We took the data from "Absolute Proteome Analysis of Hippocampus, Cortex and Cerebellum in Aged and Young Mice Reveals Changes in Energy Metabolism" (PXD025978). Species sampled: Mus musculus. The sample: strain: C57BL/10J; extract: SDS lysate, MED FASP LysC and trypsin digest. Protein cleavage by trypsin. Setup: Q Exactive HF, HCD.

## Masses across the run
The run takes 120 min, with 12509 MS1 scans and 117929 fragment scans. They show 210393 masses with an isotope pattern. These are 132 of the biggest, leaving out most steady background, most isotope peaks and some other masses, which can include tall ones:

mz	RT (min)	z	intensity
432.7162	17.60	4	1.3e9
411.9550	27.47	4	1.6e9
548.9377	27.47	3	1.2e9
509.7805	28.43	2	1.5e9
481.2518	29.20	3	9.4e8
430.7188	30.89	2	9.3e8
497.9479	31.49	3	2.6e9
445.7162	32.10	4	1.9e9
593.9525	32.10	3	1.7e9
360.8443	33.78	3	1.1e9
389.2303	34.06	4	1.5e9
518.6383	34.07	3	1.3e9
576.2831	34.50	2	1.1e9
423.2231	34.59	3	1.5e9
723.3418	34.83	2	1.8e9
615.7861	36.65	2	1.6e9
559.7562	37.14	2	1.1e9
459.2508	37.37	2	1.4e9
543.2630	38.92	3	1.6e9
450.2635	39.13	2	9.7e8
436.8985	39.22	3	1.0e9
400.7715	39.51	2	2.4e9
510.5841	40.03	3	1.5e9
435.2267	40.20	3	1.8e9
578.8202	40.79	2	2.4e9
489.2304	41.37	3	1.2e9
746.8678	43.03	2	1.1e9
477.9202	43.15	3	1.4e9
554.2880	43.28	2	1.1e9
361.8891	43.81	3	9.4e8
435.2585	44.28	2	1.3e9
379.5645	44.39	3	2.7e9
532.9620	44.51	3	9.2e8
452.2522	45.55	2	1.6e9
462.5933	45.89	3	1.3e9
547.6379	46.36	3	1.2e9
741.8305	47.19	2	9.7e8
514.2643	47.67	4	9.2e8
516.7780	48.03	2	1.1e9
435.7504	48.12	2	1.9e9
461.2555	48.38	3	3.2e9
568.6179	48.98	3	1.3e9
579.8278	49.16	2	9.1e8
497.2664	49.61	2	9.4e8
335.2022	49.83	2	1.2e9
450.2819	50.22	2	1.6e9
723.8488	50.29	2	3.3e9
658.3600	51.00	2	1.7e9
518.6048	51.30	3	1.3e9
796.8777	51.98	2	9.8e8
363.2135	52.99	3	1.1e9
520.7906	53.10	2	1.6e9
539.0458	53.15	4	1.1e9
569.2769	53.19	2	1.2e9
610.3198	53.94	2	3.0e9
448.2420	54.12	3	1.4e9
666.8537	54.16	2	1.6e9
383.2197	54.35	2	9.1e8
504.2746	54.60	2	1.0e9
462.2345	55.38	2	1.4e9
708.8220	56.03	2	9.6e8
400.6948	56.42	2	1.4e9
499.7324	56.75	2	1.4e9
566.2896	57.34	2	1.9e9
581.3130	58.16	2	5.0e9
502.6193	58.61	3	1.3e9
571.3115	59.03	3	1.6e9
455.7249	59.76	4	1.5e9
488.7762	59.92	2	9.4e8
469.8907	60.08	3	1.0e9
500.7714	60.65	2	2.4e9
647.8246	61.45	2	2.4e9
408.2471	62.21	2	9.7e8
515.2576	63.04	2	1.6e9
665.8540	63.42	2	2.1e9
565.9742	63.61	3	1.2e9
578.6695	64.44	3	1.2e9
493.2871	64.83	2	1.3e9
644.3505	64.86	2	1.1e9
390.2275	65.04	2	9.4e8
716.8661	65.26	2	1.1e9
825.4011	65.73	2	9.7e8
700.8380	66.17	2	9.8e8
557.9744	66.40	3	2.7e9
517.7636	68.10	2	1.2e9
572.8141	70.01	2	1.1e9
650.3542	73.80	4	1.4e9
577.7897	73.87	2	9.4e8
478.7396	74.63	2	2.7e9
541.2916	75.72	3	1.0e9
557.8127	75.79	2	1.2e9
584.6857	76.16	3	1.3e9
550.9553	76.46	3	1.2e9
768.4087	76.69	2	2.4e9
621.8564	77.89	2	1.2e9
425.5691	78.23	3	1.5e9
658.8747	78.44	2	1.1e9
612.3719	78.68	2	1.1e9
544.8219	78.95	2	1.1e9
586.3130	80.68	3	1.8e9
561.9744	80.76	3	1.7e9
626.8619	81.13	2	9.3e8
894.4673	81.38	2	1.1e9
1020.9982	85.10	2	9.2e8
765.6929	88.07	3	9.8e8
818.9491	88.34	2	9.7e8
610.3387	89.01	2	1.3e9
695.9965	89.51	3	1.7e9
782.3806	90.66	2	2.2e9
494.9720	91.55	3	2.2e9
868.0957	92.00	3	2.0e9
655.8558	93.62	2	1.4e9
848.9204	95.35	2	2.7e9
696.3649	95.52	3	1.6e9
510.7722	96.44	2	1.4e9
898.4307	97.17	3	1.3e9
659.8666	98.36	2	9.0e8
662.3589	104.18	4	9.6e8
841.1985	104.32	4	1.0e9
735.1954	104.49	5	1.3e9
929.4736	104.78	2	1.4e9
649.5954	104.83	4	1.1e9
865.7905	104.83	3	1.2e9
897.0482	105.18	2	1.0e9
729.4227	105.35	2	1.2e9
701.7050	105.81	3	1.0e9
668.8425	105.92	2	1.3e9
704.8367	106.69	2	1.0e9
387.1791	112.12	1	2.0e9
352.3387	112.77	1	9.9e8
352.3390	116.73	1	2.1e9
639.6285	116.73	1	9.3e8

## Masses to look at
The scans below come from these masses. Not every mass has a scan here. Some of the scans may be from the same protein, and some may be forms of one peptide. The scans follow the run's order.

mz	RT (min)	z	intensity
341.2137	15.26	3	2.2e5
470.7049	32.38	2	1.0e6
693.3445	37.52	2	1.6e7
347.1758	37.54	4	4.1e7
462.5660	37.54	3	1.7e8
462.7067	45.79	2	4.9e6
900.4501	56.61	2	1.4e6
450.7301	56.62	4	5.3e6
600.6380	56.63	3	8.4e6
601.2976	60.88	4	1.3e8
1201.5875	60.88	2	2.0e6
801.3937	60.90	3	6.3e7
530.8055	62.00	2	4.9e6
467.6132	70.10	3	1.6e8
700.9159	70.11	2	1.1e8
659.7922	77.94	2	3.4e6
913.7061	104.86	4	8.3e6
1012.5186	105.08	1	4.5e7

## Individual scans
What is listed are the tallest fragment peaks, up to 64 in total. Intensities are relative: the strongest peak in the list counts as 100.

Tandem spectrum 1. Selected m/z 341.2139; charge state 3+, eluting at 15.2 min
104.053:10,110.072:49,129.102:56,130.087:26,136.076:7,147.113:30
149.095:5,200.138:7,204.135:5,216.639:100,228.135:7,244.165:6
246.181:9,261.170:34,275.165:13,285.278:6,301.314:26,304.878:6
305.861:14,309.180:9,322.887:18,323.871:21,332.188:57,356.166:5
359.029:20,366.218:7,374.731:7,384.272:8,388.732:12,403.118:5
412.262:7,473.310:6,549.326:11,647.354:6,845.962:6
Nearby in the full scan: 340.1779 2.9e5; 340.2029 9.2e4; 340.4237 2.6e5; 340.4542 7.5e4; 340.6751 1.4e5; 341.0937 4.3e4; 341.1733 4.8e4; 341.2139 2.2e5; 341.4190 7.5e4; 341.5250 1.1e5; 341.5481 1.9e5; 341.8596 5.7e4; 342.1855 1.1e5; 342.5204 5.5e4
Putative peptide: LRAAHNLVK, probability 0.99
Source protein: ATP-dependent 6-phosphofructokinase, muscle type (Pfkm, P47857)
Fragment annotation:
110.072  imm(H)
129.102  y1-H2O
130.087  y1-NH3
147.113  y1
246.181  y2
275.165  b5 2+
332.188  b6 2+
384.272  a4
388.732  b7 2+
412.262  b4
473.310  y4
549.326  b5

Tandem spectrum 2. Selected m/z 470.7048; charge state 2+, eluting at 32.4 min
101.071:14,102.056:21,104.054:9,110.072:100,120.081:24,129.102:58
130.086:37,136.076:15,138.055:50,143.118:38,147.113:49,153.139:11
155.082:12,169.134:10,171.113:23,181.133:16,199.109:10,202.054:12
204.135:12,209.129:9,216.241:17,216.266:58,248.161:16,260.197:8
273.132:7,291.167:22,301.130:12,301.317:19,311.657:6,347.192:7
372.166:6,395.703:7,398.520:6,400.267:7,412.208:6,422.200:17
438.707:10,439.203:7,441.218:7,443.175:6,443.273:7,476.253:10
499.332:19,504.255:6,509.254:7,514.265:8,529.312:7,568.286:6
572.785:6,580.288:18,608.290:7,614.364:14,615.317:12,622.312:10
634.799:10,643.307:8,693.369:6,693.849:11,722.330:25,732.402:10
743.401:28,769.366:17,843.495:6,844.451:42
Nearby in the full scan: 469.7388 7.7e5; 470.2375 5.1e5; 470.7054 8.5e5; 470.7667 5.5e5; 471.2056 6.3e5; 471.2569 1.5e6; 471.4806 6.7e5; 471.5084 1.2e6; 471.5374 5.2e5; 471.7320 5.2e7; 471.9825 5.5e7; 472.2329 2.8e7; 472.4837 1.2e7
Putative peptide: AM(ox)NWMSGK, probability 0.99
Source protein: ATP-dependent 6-phosphofructokinase, muscle type (Pfkm, P47857)
Fragment annotation:
104.054  imm(M)
129.102  y1-H2O
130.086  y1-NH3
147.113  y1
155.082  b2-CH4SO
204.135  y2
291.167  y3
438.707  precursor-CH4SO 2+
608.290  y5
722.330  y6

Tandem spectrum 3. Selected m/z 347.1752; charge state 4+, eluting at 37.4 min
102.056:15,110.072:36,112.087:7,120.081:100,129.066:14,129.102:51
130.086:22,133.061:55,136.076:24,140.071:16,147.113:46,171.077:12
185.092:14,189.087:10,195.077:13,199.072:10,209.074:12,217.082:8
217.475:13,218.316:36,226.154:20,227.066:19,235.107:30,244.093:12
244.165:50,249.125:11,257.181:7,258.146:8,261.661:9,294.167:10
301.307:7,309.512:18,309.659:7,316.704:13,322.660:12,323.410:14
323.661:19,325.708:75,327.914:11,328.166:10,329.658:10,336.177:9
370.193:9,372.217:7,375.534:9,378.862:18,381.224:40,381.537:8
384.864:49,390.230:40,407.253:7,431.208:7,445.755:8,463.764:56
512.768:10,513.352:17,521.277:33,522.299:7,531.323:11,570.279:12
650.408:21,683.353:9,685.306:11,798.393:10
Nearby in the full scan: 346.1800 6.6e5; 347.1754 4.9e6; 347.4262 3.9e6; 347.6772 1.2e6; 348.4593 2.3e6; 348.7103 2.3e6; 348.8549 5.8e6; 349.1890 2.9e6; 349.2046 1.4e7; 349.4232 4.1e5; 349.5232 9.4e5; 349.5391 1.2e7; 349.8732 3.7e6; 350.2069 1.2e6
Putative peptide: DQTDFEHRIPK, probability 0.99
Source protein: ATP-dependent 6-phosphofructokinase, muscle type (Pfkm, P47857)
Fragment annotation:
102.056  imm(E)
110.072  imm(H)
112.087  imm(R-NH3)
120.081  imm(F)
129.102  y1-H2O
130.086  y1-NH3
147.113  y1
189.087  TD-CO internal
199.072  TD-H2O internal
217.082  TD internal
217.475  y5 3+
226.154  y2-H2O
227.066  b2-NH3
244.093  b2
244.165  y2
257.181  y4 2+
294.167  HR internal
309.512  y7 3+
325.708  y5 2+
381.224  y6-H2O 2+
381.537  y9 3+
390.230  y6 2+
407.253  HRI internal
463.764  y7 2+
512.768  y8-NH3 2+
513.352  y4
521.277  y8 2+
570.279  FEHR internal
650.408  y5

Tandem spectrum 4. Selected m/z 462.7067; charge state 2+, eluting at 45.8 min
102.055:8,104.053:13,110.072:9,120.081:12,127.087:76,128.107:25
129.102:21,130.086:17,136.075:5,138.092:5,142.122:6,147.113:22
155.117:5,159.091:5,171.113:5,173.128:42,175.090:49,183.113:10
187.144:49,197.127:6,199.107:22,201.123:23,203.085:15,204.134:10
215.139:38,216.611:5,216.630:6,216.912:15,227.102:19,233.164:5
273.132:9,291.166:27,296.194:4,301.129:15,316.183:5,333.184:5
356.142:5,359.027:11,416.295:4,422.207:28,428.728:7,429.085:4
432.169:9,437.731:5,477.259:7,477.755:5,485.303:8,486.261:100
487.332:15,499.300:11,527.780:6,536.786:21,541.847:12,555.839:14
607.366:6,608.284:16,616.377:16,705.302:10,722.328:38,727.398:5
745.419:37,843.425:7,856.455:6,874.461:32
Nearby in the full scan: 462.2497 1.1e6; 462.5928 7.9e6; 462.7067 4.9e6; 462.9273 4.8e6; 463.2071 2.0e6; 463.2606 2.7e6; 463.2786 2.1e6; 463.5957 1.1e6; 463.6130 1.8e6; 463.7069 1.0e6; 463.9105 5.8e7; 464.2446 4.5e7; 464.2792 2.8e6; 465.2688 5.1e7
Compared with scan 2, the neutral mass is about 16.00 Da lighter. The peaks in common include that scan's y1, y2, y3, y5 and y6.
Putative peptide: AMNWMSGK, probability 0.99
Source protein: ATP-dependent 6-phosphofructokinase, muscle type (Pfkm, P47857)
Fragment annotation:
104.053  imm(M)
129.102  y1-H2O
130.086  y1-NH3
147.113  y1
159.091  imm(W)
175.090  a2
203.085  b2
204.134  y2
291.166  y3
422.207  y4
432.169  MNW internal
608.284  y5
705.302  y6-NH3
722.328  y6
Looks chimeric with: VTLTPEEEARLK (3+), giving b2 201.123, y3 416.295, y4 487.332, y5 616.377, y6 745.419, y7 874.461

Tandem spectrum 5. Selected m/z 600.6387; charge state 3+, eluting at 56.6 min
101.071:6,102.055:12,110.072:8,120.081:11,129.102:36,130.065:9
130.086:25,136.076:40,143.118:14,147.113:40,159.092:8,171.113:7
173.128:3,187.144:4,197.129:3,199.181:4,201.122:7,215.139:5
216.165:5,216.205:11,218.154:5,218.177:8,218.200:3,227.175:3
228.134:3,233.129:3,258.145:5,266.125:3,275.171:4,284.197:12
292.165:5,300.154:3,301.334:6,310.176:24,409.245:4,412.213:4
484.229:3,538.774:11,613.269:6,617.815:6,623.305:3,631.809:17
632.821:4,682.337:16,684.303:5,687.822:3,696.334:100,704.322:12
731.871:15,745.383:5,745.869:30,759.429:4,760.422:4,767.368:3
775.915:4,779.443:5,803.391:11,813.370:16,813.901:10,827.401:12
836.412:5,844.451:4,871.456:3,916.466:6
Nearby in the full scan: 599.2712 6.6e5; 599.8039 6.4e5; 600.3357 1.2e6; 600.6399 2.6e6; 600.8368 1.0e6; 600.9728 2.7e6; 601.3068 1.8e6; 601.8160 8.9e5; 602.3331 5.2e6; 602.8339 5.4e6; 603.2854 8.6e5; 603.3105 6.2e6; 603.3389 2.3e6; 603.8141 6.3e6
Putative peptide: LRGRSFMNNWEVYK, probability 0.90
Source protein: ATP-dependent 6-phosphofructokinase, muscle type (Pfkm, P47857)
Fragment annotation:
102.055  imm(E)
120.081  imm(F)
129.102  y1-H2O
130.086  y1-NH3
136.076  imm(Y)
147.113  y1
159.092  imm(W)
292.165  y2-H2O
310.176  y2
409.245  y3
538.774  b9 2+
623.305  b10-NH3 2+
631.809  b10 2+
687.822  b11-NH3 2+
696.334  b11 2+
745.869  b12 2+
827.401  b13 2+

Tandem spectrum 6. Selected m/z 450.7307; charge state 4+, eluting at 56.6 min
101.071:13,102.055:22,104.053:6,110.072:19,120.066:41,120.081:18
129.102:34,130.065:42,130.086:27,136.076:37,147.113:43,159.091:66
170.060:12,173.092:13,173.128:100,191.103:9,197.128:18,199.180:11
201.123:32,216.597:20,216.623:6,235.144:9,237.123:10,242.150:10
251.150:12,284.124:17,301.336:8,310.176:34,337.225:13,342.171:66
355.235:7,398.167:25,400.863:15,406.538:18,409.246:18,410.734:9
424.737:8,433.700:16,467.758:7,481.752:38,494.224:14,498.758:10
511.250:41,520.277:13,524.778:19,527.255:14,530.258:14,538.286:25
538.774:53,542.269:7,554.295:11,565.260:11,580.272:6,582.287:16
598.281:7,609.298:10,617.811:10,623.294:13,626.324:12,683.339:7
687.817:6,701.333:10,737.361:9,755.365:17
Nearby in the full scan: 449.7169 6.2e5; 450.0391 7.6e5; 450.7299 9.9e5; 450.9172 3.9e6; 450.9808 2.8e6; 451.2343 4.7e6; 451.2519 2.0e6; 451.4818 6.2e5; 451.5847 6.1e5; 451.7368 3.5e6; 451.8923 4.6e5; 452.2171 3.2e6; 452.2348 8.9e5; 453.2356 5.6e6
Same neutral mass as scan 5, in a different charge state and at about the same time. The peaks in common include that scan's b9 2+, y1, y2 and y3.
Putative peptide: LRGRSFMNNWEVYK, probability 0.99
Source protein: ATP-dependent 6-phosphofructokinase, muscle type (Pfkm, P47857)
Fragment annotation:
102.055  imm(E)
104.053  imm(M)
120.081  imm(F)
129.102  y1-H2O
130.086  y1-NH3
136.076  imm(Y)
147.113  y1
159.091  imm(W)
310.176  y2
409.246  y3
481.752  b8 2+
520.277  y4-H2O
530.258  b9-NH3 2+
538.286  y4
538.774  b9 2+
687.817  b11-NH3 2+
Looks chimeric with: QLLLQEVENHK (3+), giving b2 242.150, b3 355.235, y4 527.255, y5 626.324, y6 755.365

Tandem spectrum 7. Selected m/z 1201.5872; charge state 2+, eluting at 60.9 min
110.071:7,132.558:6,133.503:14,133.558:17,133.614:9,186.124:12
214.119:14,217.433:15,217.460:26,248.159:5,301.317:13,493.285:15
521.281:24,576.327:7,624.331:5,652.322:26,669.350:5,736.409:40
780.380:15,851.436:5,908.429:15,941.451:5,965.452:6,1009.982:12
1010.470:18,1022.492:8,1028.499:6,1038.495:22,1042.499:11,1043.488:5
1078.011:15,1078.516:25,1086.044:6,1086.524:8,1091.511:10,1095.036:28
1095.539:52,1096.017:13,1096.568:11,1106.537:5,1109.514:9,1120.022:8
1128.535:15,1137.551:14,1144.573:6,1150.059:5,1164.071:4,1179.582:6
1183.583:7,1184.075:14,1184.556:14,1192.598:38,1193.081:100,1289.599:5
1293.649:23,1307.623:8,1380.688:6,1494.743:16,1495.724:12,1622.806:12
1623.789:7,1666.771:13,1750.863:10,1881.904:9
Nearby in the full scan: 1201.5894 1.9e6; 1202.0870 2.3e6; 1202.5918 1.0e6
Putative peptide: NVLGHMQQGGSPTPFDRNFATK, probability 0.99
Source protein: ATP-dependent 6-phosphofructokinase, muscle type (Pfkm, P47857)
Fragment annotation:
110.071  imm(H)
186.124  a2
214.119  b2
248.159  y2
493.285  a5
521.281  b5
624.331  a6
652.322  b6
736.409  y6
780.380  b7
851.436  y7
908.429  b8
941.451  y17 2+
965.452  b9
1009.982  y18 2+
1022.492  b10
1038.495  y19 2+
1042.499  b19 2+
1078.011  b20 2+
1078.516  y9-NH3
1086.044  y20-H2O 2+
1086.524  y20-NH3 2+
1091.511  b11-H2O
1095.036  y20 2+
1095.539  y9
1109.514  b11
1120.022  b21-NH3 2+
1128.535  b21 2+
1144.573  y21 2+
1179.582  y10-NH3
1192.598  precursor-H2O 2+
1193.081  precursor-NH3 2+
1289.599  b13-H2O
1293.649  y11
1307.623  b13
1380.688  y12
1494.743  y14
1622.806  y15
1666.771  b16
1750.863  y16
1881.904  y17

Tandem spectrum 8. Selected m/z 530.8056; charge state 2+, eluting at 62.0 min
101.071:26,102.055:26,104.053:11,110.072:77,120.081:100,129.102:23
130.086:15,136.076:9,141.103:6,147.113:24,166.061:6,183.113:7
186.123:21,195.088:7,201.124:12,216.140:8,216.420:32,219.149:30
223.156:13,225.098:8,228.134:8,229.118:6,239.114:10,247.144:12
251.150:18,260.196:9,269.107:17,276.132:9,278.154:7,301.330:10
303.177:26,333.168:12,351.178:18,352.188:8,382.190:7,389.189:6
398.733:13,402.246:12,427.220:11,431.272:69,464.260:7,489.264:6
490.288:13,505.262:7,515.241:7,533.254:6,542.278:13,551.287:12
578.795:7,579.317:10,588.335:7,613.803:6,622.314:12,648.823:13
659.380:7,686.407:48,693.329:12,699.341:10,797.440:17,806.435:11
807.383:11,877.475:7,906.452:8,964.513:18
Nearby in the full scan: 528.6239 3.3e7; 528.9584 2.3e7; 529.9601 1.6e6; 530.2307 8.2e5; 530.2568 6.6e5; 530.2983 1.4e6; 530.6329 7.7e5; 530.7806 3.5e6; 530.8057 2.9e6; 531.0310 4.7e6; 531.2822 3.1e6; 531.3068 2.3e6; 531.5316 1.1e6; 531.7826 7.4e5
Putative peptide: VFQPVTELK, probability 0.99
Source protein: ATP-dependent 6-phosphofructokinase, muscle type (Pfkm, P47857)
Fragment annotation:
101.071  imm(Q)
102.055  imm(E)
120.081  imm(F)
129.102  y1-H2O
130.086  y1-NH3
147.113  y1
219.149  a2
247.144  b2
260.196  y2
398.733  y7-H2O 2+
427.220  PVTE internal
490.288  y4
686.407  y6
797.440  y7-NH3

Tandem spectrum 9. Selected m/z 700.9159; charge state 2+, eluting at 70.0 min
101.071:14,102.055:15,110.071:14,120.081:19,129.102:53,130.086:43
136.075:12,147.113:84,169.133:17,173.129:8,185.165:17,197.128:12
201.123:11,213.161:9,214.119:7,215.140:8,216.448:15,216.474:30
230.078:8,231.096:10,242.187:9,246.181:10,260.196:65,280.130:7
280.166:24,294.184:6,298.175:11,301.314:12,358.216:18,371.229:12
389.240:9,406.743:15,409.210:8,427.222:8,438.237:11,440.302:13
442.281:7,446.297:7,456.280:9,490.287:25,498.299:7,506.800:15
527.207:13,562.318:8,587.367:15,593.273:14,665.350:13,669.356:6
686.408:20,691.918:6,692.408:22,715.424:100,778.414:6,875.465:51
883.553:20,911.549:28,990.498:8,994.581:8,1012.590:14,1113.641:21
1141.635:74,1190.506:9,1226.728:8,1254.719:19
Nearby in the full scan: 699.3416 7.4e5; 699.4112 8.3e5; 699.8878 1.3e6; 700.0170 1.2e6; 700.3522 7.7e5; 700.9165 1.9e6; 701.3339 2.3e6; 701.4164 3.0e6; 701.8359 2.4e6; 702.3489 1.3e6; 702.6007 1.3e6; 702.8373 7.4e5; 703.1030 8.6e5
Relative to scan 8, this peptide measures about 340.22 Da heavier. Shared peaks include scan 8's y1, y2, y4 and y6. Shifted by that mass: scan 8's b2 to 587.367 (b5 here).
Putative peptide: RALVFQPVTELK, probability 0.99
Source protein: ATP-dependent 6-phosphofructokinase, muscle type (Pfkm, P47857)
Fragment annotation:
101.071  imm(Q)
102.055  imm(E)
120.081  imm(F)
129.102  y1-H2O
130.086  y1-NH3
147.113  y1
169.133  PV-CO internal
173.129  VT-CO internal
185.165  LV-CO internal
197.128  PV internal
201.123  VT internal
213.161  LV internal
231.096  TE internal
242.187  y2-H2O
260.196  y2
280.166  PVT-H2O internal
298.175  PVT internal
358.216  b6 2+
371.229  y3-H2O
389.240  y3
406.743  b7 2+
427.222  PVTE internal
440.302  b4
456.280  b8 2+
490.287  y4
506.800  b9 2+
562.318  b10-H2O 2+
587.367  b5
686.408  y6
691.918  precursor-H2O 2+
692.408  precursor-NH3 2+
715.424  b6
883.553  a8
911.549  b8
994.581  b9-H2O
1012.590  b9
1113.641  a10
1141.635  b10
1226.728  a11
1254.719  b11

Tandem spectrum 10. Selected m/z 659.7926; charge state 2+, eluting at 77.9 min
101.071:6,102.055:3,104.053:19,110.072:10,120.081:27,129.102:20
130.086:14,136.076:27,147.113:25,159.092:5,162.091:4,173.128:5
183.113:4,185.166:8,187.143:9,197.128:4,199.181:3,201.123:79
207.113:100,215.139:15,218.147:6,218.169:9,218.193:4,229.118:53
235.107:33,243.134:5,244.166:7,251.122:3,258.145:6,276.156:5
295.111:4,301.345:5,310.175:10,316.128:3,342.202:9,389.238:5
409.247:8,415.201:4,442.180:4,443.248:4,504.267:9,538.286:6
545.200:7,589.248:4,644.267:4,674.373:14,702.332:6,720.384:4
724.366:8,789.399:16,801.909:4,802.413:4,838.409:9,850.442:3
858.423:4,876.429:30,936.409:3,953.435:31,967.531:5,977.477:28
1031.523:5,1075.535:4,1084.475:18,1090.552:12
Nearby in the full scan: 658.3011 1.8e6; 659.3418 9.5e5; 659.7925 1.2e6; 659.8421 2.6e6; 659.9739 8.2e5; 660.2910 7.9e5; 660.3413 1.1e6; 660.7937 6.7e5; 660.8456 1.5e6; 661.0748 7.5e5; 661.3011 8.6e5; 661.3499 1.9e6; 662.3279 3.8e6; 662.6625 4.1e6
Against scan 6, the neutral mass is about 481.32 Da lighter. The peaks in common include scan 6's y1, y2, y3 and y4.
Putative peptide: SFMN(deam)NWEVYK, probability 0.95
Source protein: ATP-dependent 6-phosphofructokinase, muscle type (Pfkm, P47857)
Fragment annotation:
102.055  imm(E)
104.053  imm(M)
120.081  imm(F)
129.102  y1-H2O
130.086  y1-NH3
136.076  imm(Y)
147.113  y1
159.092  imm(W)
201.123  EV-CO internal
207.113  a2
229.118  EV internal
235.107  b2
310.175  y2
316.128  WE internal
409.247  y3
538.286  y4
545.200  N(deam)NWE internal
724.366  y5
838.409  y6
936.409  y7-NH3
953.435  y7
1084.475  y8

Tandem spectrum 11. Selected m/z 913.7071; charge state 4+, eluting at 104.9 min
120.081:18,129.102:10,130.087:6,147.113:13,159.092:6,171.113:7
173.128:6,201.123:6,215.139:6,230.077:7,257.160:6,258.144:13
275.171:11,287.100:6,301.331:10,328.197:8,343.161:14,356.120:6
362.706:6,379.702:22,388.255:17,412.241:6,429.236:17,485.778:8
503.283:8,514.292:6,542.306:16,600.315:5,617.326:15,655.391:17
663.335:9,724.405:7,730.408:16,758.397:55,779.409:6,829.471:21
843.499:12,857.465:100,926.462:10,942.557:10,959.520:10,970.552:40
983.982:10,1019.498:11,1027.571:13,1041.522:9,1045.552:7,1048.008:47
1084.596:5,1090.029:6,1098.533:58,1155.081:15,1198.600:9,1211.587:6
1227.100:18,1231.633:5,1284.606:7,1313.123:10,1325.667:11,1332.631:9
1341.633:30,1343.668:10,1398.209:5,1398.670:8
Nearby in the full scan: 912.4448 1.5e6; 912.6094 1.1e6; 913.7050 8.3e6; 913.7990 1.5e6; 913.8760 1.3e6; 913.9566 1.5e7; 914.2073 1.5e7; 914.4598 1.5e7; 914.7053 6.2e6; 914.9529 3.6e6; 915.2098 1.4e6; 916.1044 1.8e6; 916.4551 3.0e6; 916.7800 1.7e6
Putative peptide: RGITNLCVIGGDGSLTGADTFRSEWSDLLNDLQK, probability 0.99
Source protein: ATP-dependent 6-phosphofructokinase, muscle type (Pfkm, P47857)
Fragment annotation:
120.081  imm(F)
129.102  y1-H2O
130.087  y1-NH3
147.113  y1
159.092  imm(W)
171.113  GI internal
173.128  SL-CO internal
201.123  SL internal
215.139  IT internal
230.077  ND internal
257.160  y2-H2O
258.144  y2-NH3
275.171  y2
287.100  GGDG internal
328.197  b6 2+
343.161  LND internal
379.702  b7 2+
388.255  y3
429.236  b8 2+
485.778  b9 2+
503.283  y4
514.292  b10 2+
542.306  b5
600.315  b12 2+
617.326  y5
655.391  b6
663.335  b14-H2O 2+
730.408  y6
758.397  b7
779.409  b16 2+
829.471  a8
843.499  y7
857.465  b8
926.462  y15 2+
942.557  a9
970.552  b9
983.982  y16 2+
1019.498  y17 2+
1027.571  b10
1045.552  y9
1048.008  y18 2+
1084.596  b11
1090.029  y19-NH3 2+
1098.533  y19 2+
1155.081  y20 2+
1198.600  y21 2+
1227.100  y22 2+
1231.633  y10
1284.606  y23 2+
1313.123  y24 2+
1325.667  b14-H2O
1332.631  y25-H2O 2+
1341.633  y25 2+
1343.668  b14

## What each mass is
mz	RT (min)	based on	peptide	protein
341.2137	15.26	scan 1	LRAAHNLVK	Pfkm
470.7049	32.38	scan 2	AM(ox)NWMSGK	Pfkm
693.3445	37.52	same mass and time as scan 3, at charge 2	DQTDFEHRIPK	Pfkm
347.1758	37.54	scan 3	DQTDFEHRIPK	Pfkm
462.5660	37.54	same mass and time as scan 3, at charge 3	DQTDFEHRIPK	Pfkm
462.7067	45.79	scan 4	AMNWMSGK	Pfkm
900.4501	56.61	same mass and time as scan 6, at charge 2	LRGRSFMNNWEVYK	Pfkm
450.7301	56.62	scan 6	LRGRSFMNNWEVYK	Pfkm
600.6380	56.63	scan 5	LRGRSFMNNWEVYK	Pfkm
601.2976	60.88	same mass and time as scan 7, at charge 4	NVLGHMQQGGSPTPFDRNFATK	Pfkm
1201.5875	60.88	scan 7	NVLGHMQQGGSPTPFDRNFATK	Pfkm
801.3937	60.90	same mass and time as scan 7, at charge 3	NVLGHMQQGGSPTPFDRNFATK	Pfkm
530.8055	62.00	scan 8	VFQPVTELK	Pfkm
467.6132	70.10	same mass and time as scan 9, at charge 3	RALVFQPVTELK	Pfkm
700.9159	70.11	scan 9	RALVFQPVTELK	Pfkm
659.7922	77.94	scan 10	SFMN(deam)NWEVYK	Pfkm
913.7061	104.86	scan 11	RGITNLCVIGGDGSLTGADTFRSEWSDLLNDLQK	Pfkm
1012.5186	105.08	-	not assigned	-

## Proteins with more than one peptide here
- Scans 1, 2, 3, 4, 5, 6, 7, 8, 9, 10 and 11: 9 peptides of ATP-dependent 6-phosphofructokinase, muscle type (Pfkm, P47857). These scans cover residues 99-141, 373-386, 657-678, 683-690 and 716-738 of its 780 residues.